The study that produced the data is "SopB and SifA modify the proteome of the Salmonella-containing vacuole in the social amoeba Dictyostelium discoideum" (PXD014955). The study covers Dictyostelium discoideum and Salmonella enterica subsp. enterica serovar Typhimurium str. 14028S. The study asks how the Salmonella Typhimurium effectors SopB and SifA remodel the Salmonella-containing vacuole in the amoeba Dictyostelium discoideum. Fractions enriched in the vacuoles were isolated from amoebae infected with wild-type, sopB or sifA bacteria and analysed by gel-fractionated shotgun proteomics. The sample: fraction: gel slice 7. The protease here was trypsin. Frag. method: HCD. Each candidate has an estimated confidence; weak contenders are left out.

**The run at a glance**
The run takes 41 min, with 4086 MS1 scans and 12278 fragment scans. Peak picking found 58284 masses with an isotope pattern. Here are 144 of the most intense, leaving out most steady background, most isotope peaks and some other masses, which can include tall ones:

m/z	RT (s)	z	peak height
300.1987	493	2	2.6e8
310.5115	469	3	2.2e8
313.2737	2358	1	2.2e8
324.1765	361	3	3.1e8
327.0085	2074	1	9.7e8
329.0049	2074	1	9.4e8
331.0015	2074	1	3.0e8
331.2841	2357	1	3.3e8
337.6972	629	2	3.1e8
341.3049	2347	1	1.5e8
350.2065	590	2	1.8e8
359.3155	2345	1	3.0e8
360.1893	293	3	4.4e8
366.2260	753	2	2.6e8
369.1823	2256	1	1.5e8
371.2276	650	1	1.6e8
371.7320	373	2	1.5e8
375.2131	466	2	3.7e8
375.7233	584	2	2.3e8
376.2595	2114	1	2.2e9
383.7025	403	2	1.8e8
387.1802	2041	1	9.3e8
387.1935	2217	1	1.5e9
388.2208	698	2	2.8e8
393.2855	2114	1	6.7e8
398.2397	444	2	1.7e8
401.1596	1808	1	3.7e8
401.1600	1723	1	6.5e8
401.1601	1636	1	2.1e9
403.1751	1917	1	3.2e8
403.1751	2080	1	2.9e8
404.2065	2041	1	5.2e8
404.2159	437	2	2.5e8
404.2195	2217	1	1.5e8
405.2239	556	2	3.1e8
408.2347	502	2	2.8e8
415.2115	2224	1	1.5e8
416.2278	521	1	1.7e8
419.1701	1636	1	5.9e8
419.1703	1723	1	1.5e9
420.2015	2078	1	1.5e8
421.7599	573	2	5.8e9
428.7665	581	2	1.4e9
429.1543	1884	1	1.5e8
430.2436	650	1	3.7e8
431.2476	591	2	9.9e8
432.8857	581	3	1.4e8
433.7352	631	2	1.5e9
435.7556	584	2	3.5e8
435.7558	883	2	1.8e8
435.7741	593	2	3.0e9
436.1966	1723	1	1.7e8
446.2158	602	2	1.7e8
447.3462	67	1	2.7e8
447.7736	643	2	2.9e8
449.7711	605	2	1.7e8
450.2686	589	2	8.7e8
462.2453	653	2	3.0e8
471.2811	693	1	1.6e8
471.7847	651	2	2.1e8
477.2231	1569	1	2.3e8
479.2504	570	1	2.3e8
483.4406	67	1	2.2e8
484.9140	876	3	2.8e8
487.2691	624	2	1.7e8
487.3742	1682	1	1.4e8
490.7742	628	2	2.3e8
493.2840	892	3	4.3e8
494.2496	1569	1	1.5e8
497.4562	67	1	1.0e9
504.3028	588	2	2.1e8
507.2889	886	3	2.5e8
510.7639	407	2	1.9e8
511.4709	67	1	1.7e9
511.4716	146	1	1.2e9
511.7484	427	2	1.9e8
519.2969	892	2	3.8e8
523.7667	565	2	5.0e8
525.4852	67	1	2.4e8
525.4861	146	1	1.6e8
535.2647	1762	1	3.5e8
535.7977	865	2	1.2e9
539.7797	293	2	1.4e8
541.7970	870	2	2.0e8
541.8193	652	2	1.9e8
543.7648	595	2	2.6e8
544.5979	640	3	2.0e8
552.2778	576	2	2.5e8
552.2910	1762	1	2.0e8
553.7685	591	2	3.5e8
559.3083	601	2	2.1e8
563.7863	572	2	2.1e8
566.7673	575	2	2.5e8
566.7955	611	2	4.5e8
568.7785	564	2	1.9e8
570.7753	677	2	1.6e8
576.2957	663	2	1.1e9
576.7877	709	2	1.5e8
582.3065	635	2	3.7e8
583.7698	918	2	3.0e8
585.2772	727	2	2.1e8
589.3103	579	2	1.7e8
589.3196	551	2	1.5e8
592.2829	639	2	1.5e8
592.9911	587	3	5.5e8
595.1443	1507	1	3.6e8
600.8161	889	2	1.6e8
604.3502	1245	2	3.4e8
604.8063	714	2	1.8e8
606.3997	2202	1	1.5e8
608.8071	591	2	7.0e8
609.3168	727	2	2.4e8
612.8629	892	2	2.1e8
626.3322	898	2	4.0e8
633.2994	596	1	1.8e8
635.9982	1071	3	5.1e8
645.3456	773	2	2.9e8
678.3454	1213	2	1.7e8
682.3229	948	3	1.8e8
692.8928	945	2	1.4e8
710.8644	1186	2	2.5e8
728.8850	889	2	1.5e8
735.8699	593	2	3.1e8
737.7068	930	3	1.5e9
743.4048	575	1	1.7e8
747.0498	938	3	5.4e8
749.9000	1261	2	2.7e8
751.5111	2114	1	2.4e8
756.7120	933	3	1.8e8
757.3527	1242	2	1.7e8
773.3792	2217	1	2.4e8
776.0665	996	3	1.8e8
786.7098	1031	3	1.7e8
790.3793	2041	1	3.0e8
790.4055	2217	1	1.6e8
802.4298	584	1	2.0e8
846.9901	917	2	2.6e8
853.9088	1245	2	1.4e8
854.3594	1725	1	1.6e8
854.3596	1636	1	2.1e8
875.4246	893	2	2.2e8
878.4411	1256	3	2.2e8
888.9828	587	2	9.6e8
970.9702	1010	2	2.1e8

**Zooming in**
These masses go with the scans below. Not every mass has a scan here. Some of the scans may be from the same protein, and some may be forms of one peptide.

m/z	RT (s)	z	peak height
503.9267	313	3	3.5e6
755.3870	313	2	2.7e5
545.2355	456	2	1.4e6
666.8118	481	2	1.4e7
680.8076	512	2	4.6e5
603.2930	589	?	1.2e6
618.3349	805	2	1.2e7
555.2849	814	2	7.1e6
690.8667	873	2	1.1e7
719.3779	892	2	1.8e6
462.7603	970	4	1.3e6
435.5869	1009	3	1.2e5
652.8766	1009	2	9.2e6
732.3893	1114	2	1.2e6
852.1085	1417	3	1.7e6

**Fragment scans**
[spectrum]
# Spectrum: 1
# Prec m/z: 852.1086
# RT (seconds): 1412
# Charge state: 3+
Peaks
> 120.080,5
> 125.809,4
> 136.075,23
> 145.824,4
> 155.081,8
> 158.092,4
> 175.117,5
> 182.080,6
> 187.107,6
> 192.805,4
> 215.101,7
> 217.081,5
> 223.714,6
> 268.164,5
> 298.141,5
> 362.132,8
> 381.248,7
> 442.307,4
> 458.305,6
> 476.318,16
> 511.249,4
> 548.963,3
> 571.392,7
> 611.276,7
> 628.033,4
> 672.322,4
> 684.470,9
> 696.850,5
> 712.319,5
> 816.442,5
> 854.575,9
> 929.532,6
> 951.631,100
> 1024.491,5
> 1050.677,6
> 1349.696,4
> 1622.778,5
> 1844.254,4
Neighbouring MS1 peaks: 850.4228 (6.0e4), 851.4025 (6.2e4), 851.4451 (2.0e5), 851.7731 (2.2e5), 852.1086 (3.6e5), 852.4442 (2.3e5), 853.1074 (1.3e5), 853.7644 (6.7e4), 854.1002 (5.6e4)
Peak labels: imm Y (136.075), int PG (155.081), y1-NH3 (158.092), y1 (175.117), int DT (217.081), int PGI (268.164), int PGII (381.248), y4 (458.305), y9++ (476.318), y5 (571.392), b7 (611.276), y6 (684.470), b8 (712.319), y8 (854.575), y9 (951.631)
Call: AGENPAATTYM(ox)YDTVPGIILLVAR at M+2
Assignment confidence: very likely, 90%
Close rivals: none in contention

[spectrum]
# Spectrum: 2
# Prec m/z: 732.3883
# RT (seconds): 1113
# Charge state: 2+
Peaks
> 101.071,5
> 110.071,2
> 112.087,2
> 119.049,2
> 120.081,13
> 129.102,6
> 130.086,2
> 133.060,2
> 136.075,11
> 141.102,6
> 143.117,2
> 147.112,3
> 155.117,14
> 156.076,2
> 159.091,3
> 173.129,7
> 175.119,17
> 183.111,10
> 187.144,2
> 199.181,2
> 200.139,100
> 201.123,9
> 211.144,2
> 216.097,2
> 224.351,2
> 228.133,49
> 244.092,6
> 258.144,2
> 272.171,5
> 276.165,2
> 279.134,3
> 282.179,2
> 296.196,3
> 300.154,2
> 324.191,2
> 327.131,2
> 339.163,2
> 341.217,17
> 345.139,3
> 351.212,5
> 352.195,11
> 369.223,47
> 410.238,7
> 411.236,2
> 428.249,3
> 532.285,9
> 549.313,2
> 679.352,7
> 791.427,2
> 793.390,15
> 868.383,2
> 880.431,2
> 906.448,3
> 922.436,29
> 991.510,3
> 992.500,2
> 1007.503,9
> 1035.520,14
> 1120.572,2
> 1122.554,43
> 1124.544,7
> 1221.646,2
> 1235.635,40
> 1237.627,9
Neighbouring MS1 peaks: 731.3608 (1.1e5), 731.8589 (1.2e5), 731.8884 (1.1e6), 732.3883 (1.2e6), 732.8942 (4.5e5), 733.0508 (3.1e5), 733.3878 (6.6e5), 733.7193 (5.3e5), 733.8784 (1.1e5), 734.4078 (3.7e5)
Peak labels: imm R-NH3 (112.087), imm F (120.081), imm Y (136.075), int LS-CO (173.129), y1 (175.119), int LS-H2O (183.111), a2 (200.139), int LS (201.123), int EN-CO (216.097), b2 (228.133), int EN (244.092), y2 (272.171), b3-NH3 (324.191), b3 (341.217), y3-H2O (351.212), y3-NH3 (352.195), y3 (369.223), b4-H2O (410.238), b4 (428.249), y4 (532.285), y5 (679.352), y6 (793.390), y7 (922.436), y8 (1035.520), y9 (1122.554), y10 (1235.635)
Call: NILSIENFYPPR at M+1
Assignment confidence: near certain, 99%
Close rivals: none in contention

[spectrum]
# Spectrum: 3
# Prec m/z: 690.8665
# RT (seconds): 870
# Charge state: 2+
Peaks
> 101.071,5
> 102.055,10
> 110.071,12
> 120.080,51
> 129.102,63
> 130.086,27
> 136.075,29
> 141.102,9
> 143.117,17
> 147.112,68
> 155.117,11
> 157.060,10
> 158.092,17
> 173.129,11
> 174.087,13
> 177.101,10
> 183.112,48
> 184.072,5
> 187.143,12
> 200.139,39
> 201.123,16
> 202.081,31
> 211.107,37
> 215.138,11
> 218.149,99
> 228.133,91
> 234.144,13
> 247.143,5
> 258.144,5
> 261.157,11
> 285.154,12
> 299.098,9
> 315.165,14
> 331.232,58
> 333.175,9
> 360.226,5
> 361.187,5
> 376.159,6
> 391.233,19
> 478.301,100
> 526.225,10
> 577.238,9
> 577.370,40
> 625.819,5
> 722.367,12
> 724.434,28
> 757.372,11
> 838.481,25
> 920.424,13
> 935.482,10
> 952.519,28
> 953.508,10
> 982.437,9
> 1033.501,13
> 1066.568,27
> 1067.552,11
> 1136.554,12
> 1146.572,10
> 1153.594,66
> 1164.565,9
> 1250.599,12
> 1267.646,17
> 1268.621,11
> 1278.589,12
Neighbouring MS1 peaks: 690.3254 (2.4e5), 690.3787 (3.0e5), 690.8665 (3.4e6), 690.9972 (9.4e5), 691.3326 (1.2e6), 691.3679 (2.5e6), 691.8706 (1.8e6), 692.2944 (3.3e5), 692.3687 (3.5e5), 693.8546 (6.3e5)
Peak labels: imm F (120.080), y1-H2O (129.102), y1-NH3 (130.086), y1 (147.112), int NS-CO (174.087), int NS-H2O (184.072), a2 (200.139), y2-NH3 (201.123), int NS (202.081), b2-NH3 (211.107), y2 (218.149), b2 (228.133), int FV (247.143), int FL (261.157), b3 (315.165), y3 (331.232), int VFL (360.226), int NFV (361.187), int NNF (376.159), y4 (478.301), b5-NH3 (526.225), y5 (577.370), y6 (724.434), y7 (838.481), y8 (952.519), y9 (1066.568), y10 (1153.594), y11 (1267.646)
Call: INSNNNFVFLAK
Assignment confidence: near certain, 99%
Close rivals: none in contention

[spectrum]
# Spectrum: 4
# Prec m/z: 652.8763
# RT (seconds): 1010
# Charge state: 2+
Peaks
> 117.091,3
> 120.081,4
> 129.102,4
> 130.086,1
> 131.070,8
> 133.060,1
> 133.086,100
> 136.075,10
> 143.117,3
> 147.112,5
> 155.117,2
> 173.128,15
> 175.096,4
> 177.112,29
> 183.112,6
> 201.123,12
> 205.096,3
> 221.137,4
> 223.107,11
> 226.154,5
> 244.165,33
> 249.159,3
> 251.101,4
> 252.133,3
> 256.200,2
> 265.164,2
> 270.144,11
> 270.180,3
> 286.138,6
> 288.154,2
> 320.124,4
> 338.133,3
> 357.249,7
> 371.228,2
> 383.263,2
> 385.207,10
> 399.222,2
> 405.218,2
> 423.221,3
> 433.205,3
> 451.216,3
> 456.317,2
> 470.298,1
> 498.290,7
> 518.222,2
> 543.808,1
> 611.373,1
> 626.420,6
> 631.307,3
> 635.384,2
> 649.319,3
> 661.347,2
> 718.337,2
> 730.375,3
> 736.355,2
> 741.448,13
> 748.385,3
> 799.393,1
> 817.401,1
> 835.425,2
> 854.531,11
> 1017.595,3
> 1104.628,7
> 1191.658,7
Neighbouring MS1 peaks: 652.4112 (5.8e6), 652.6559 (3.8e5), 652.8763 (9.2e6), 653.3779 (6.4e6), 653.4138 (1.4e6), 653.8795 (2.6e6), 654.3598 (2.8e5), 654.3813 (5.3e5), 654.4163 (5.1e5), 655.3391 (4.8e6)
Peak labels: y1-H2O (129.102), y1-NH3 (130.086), imm Y (136.075), y1 (147.112), a2 (173.128), b2-H2O (183.112), b2 (201.123), y2-H2O (226.154), y2 (244.165), b3-H2O (270.144), int GLV (270.180), int IDG (286.138), b3 (288.154), int SSY-H2O (320.124), int SSY (338.133), y3 (357.249), y7++ (371.228), int GLVI (383.263), int DGLV (385.207), int IDGL (399.222), a4 (423.221), b4-H2O (433.205), b4 (451.216), y4 (456.317), y10-H2O++ (543.808), y6 (626.420), b7-H2O (718.337), b7 (736.355), y7 (741.448), y8 (854.531), y9 (1017.595), y10 (1104.628), y11 (1191.658)
Call: ISSYIDGLVIPK
Assignment confidence: near certain, 99%
Close rivals: none in contention

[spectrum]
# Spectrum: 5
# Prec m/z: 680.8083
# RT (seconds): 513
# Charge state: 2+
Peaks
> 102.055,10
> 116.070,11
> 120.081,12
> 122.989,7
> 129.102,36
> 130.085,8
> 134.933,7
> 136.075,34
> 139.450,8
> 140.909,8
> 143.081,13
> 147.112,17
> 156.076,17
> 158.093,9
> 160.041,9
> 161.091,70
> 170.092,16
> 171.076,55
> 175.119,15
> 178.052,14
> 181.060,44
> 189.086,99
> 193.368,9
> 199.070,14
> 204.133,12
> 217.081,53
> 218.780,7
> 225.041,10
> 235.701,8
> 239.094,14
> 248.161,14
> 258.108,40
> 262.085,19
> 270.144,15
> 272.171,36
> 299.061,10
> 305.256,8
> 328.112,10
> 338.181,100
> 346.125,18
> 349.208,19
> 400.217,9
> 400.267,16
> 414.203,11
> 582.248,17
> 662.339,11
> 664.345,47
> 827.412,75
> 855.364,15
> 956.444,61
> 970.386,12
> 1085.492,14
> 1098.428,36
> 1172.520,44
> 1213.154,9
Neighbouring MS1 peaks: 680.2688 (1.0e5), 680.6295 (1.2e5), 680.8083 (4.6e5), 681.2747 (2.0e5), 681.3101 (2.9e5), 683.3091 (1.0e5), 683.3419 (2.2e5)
Peak labels: imm E (102.055), y1-H2O (129.102), y1-NH3 (130.085), imm Y (136.075), y1 (147.112), a2 (161.091), b2-H2O (171.076), b2 (189.086), int SE-H2O (199.070), int SE (217.081), y2 (248.161), b3-H2O (258.108), int SEE-H2O (328.112), int SEE (346.125), y3 (349.208), y7++ (414.203), y6 (664.345), y7 (827.412), y8 (956.444), y9 (1085.492), y10 (1172.520)
Call: TSSEEYS(fo)SITTK
Assignment confidence: toss-up, 45%
Close rivals: TSSEEYSS(fo)ITTK, toss-up, 45%

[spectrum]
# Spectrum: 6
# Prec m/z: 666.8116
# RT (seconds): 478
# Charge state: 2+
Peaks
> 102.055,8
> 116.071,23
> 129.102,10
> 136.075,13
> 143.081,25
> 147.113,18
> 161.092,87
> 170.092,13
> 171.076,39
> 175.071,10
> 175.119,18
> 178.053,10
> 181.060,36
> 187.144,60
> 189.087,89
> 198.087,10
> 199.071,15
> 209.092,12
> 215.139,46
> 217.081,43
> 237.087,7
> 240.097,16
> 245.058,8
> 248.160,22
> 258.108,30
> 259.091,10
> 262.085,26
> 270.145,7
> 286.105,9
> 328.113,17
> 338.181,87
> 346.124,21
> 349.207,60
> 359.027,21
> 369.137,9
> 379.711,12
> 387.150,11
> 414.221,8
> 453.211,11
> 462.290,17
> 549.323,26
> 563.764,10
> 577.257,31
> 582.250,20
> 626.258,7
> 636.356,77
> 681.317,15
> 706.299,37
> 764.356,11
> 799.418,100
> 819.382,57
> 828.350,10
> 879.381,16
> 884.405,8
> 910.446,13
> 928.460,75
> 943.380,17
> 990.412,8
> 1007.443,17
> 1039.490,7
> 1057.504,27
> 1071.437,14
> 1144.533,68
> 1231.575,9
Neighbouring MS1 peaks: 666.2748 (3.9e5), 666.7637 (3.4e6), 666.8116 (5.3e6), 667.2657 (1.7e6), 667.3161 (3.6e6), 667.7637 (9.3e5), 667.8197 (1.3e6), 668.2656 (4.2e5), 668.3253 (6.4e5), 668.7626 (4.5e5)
Peak labels: imm E (102.055), y1-H2O (129.102), imm Y (136.075), y1 (147.113), a2 (161.092), b2-H2O (171.076), int SS (175.071), int IT-CO (187.144), b2 (189.087), int SE-H2O (199.071), int IT (215.139), int SE (217.081), y2 (248.160), b3-H2O (258.108), int EE (259.091), int SEE-H2O (328.113), int SEE (346.124), y3 (349.207), b4-H2O (387.150), y4 (462.290), y5 (549.323), y10-H2O++ (563.764), y6 (636.356), y7 (799.418), y8-H2O (910.446), y8 (928.460), y9-H2O (1039.490), y9 (1057.504), y10 (1144.533), y11 (1231.575)
Call: TSSEEYSSITTK
Assignment confidence: near certain, 99%
Close rivals: none in contention

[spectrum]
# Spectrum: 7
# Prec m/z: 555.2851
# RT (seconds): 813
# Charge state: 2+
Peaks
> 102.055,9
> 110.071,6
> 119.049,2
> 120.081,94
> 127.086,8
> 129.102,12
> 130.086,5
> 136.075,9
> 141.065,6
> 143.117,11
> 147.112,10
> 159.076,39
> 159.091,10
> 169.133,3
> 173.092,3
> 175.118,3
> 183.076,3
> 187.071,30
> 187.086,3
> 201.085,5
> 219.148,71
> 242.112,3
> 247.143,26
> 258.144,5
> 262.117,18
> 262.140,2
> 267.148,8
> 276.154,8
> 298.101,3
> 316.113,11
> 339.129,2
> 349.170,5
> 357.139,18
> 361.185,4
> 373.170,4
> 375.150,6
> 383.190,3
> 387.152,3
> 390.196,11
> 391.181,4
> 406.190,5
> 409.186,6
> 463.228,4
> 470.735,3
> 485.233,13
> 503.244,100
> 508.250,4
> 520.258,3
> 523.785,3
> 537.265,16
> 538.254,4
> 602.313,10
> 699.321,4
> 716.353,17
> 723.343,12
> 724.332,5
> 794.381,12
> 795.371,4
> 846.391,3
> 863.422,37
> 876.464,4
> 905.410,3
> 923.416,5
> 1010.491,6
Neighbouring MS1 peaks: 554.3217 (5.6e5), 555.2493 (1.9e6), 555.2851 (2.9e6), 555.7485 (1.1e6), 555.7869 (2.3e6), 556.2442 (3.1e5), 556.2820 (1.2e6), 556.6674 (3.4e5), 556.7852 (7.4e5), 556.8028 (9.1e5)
Peak labels: imm F (120.081), y1-H2O (129.102), y1-NH3 (130.086), y1 (147.112), a2 (219.148), int PGS (242.112), b2 (247.143), int FN (262.117), y2 (262.140), y3 (349.170), int PGSD (357.139), int FNV (361.185), y4 (406.190), int FFN (409.186), y5-H2O (485.233), y5 (503.244), b4 (508.250), y6 (602.313), y7-NH3 (699.321), y7 (716.353), y8-NH3 (846.391), y8 (863.422), y9 (1010.491)
Call: VFFNVPGSDK
Assignment confidence: near certain, 99%
Close rivals: none in contention

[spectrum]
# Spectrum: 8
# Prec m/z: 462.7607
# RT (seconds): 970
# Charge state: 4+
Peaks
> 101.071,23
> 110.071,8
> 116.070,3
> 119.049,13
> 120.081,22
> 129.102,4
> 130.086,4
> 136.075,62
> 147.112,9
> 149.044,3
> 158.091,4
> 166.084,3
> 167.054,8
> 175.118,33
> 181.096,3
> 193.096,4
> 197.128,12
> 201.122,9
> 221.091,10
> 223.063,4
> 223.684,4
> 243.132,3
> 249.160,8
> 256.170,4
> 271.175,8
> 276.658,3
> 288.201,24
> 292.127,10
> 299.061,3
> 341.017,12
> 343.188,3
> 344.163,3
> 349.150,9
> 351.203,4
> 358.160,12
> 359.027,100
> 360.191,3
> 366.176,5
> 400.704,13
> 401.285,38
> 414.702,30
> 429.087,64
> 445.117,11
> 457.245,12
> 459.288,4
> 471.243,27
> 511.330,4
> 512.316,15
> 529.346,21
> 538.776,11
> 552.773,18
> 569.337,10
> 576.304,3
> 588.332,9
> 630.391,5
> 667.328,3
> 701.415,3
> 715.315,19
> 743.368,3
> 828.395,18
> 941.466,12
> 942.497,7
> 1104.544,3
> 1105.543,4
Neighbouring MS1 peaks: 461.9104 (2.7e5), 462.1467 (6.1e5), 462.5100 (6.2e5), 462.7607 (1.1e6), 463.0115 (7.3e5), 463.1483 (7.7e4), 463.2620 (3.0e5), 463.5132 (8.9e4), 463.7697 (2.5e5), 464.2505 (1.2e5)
Peak labels: imm Q (101.071), imm H (110.071), imm Y (136.075), y1-NH3 (158.091), y1 (175.118), a2 (201.122), y2-NH3 (271.175), y2 (288.201), b6++ (358.160), b3 (366.176), y3 (401.285), b7++ (414.702), b8++ (471.243), y4-H2O (511.330), y4-NH3 (512.316), y4 (529.346), b9++ (552.773), y5 (630.391), b6 (715.315), b7 (828.395), b9 (1104.544), b9 M+1 (1105.543)
Call: VEHPDHLIYITQLLR at M+1
Assignment confidence: near certain, 99%
Close rivals: none in contention

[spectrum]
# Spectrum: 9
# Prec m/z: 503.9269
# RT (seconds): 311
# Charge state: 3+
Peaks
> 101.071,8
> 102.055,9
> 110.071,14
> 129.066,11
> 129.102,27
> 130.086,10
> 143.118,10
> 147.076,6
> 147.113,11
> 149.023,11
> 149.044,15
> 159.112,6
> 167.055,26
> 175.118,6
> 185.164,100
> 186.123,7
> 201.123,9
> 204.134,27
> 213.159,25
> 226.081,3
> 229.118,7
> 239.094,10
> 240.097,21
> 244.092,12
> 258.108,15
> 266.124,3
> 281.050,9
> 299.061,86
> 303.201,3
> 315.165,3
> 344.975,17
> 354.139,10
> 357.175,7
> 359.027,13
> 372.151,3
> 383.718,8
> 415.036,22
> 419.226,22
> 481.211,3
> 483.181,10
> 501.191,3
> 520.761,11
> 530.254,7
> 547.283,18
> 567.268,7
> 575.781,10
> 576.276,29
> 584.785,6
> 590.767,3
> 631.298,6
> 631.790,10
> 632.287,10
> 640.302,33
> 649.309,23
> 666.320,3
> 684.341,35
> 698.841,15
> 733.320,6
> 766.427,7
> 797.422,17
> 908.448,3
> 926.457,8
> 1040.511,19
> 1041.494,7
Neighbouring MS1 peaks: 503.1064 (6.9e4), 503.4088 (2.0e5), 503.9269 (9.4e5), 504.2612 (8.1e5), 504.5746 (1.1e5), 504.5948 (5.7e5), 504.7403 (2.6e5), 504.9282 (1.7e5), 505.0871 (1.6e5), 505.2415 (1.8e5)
Peak labels: imm Q (101.071), imm E (102.055), imm H (110.071), y1-H2O (129.102), y1-NH3 (130.086), y1 (147.113), a2 (185.164), y2-H2O (186.123), int VE-CO (201.123), y2 (204.134), b2 (213.159), int NE-H2O (226.081), int VE (229.118), int EQ-H2O (240.097), int NE (244.092), int EQ (258.108), int HQ (266.124), y3-NH3 (315.165), int EQN-H2O (354.139), int VEQ (357.175), int EQN (372.151), y4 (419.226), int HQSQ (481.211), int EQNE (501.191), y9++ (520.761), y5-NH3 (530.254), y5 (547.283), b5-NH3 (567.268), y10-H2O++ (575.781), y10-NH3++ (576.276), y10++ (584.785), y11-H2O++ (640.302), y11++ (649.309), y6-H2O (666.320), y6 (684.341), y12++ (698.841), y7 (797.422), y8-H2O (908.448), y8 (926.457), y9 (1040.511)
Call: IVEQNEIHQSQGK
Assignment confidence: near certain, 99%
Close rivals: none in contention

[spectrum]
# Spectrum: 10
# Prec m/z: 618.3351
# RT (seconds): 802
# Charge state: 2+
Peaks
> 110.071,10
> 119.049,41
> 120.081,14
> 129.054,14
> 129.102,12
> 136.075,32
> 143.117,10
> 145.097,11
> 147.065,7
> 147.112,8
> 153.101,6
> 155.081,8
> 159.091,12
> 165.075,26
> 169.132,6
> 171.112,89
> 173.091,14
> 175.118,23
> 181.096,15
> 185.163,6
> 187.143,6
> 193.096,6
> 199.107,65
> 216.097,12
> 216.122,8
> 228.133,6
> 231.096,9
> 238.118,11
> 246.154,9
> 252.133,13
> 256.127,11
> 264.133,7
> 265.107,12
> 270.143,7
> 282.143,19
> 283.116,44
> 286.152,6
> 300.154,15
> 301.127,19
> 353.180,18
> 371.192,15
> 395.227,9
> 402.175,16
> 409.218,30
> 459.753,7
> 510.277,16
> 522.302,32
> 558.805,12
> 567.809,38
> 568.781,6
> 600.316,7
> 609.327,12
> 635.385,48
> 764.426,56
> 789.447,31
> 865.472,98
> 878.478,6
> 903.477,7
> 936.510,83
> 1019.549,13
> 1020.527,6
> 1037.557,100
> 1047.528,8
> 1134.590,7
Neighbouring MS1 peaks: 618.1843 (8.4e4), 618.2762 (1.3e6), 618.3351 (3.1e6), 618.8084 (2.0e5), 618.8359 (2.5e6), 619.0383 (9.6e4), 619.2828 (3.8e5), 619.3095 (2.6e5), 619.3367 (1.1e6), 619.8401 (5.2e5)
Peak labels: imm Y (136.075), int TA-CO (145.097), int TA-H2O (155.081), a2 (171.112), int TA (173.091), y1 (175.118), b2-H2O (181.096), b2 (199.107), int TE (231.096), y2 (246.154), int PTA-H2O (252.133), int PTA (270.143), b3-H2O (282.143), b3 (300.154), b4-H2O (353.180), b4 (371.192), y3 (409.218), y8-H2O++ (459.753), y9-H2O++ (510.277), y4 (522.302), y10-H2O++ (558.805), y10++ (567.809), prec-H2O++ (609.327), y5 (635.385), y6 (764.426), y7 (865.472), y8 (936.510), y9-H2O (1019.549), y9-NH3 (1020.527), y9 (1037.557)
Call: TPTATELLYAR
Assignment confidence: near certain, 99%
Close rivals: none in contention

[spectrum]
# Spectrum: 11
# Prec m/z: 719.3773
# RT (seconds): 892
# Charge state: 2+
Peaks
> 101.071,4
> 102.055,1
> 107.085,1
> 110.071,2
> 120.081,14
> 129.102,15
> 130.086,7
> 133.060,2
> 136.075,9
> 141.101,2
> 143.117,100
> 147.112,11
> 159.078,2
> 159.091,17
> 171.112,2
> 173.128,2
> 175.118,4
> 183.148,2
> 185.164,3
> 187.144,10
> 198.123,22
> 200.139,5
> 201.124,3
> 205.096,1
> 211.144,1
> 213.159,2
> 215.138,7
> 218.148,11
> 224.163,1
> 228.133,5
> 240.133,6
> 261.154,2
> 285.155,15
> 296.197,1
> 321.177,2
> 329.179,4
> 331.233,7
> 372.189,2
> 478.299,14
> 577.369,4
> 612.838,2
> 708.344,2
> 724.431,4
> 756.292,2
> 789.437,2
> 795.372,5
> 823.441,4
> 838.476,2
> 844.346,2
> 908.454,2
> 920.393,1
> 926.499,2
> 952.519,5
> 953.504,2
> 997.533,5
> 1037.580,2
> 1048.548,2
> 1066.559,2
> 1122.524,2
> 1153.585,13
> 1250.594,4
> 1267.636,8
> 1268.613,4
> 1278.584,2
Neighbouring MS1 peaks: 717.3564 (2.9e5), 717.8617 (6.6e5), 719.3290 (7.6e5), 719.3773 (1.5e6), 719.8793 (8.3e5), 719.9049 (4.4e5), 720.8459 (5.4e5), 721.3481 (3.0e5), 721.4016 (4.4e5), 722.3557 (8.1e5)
Compared with scan 3, the neutral mass is about 57.02 Da heavier. Shared peaks include that scan's y4, y5, y6, y7, y8, y9, y10 and y11. Shifted by that mass: that scan's b2 to 285.155, b3 to 372.189.
Peak labels: imm F (120.081), y1-H2O (129.102), y1-NH3 (130.086), a1 (143.117), y1 (147.112), b1 (171.112), y2-H2O (200.139), y2-NH3 (201.124), y2 (218.148), b2 (285.155), y3 (331.233), b3 (372.189), y4 (478.299), y5 (577.369), y6 (724.431), y7 (838.476), b7-NH3 (844.346), y8 (952.519), y9 (1066.559), y10 (1153.585), y11-NH3 (1250.594), y11 (1267.636)
Call: (cam)-INSNNNFVFLAK
Assignment confidence: very likely, 85%
Close rivals: other, long shot, 15%

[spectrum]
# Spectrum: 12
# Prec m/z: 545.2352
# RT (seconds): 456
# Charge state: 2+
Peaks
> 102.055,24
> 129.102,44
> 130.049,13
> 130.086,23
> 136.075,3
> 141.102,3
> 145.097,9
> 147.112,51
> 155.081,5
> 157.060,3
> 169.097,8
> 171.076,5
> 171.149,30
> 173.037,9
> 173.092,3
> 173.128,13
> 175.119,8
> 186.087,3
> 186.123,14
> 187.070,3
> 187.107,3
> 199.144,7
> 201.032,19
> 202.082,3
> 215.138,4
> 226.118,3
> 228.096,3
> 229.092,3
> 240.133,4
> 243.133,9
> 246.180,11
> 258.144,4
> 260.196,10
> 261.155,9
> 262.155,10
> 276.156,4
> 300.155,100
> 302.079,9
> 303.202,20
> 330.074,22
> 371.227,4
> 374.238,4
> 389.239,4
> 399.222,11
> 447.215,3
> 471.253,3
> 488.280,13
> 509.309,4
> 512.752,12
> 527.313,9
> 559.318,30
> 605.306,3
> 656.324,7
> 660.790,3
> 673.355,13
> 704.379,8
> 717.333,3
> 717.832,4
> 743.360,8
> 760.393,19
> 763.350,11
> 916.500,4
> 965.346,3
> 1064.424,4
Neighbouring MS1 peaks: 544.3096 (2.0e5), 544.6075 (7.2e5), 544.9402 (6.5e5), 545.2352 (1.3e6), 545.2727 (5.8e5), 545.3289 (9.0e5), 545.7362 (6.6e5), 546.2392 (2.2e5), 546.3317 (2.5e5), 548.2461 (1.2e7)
Peak labels: imm E (102.055), y1-H2O (129.102), y1-NH3 (130.086), y1 (147.112), a2 (173.037), b2 (201.032), y2 (260.196), a3 (302.079), b3 (330.074), y3 (374.238), y4-NH3 (471.253), y4 (488.280), y5 (559.318), y6 (673.355), y7-NH3 (743.360), y7 (760.393)
Call: C(pyrocam)GESNANNLK
Assignment confidence: likely, 75%
Close rivals: other, long shot, 25%

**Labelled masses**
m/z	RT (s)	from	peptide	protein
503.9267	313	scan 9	IVEQNEIHQSQGK	clybl
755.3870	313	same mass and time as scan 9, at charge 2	IVEQNEIHQSQGK	clybl
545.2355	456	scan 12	C(pyrocam)GESNANNLK (uncertain)	clybl, if the peptide is right
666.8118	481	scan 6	TSSEEYSSITTK	GPR180/TMEM145 transmembrane domain-containing protein (Q54EU0)
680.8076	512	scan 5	TSSEEYS(fo)SITTK (site uncertain)	GPR180/TMEM145 transmembrane domain-containing protein (Q54EU0)
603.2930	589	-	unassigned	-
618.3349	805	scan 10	TPTATELLYAR	clybl
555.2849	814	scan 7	VFFNVPGSDK	clybl
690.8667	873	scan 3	INSNNNFVFLAK	GPR180/TMEM145 transmembrane domain-containing protein (Q54EU0)
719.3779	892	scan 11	(cam)-INSNNNFVFLAK	GPR180/TMEM145 transmembrane domain-containing protein (Q54EU0)
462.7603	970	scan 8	VEHPDHLIYITQLLR at M+1	clybl
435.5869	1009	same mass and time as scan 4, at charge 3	ISSYIDGLVIPK	clybl
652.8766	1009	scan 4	ISSYIDGLVIPK	clybl
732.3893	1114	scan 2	NILSIENFYPPR at M+1	clybl
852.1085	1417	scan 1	AGENPAATTYM(ox)YDTVPGIILLVAR at M+2	GPR180/TMEM145 transmembrane domain-containing protein (Q54EU0)

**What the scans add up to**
- Scans 1, 3, 5, 6 and 11: 3 peptides of GPR180/TMEM145 transmembrane domain-containing protein (DDB_G0291340, Q54EU0). These scans cover residues 30-41, 286-309 and 403-414 of its 420 residues.
- Scans 2, 4, 7, 8, 9 and 10: 6 peptides of Citrate lyase subunit beta-like protein (clybl, Q54Q74). These scans cover residues 53-62, 134-160, 226-236, 307-319 and 339-350 of its 360 residues. Scan 12 may belong here too.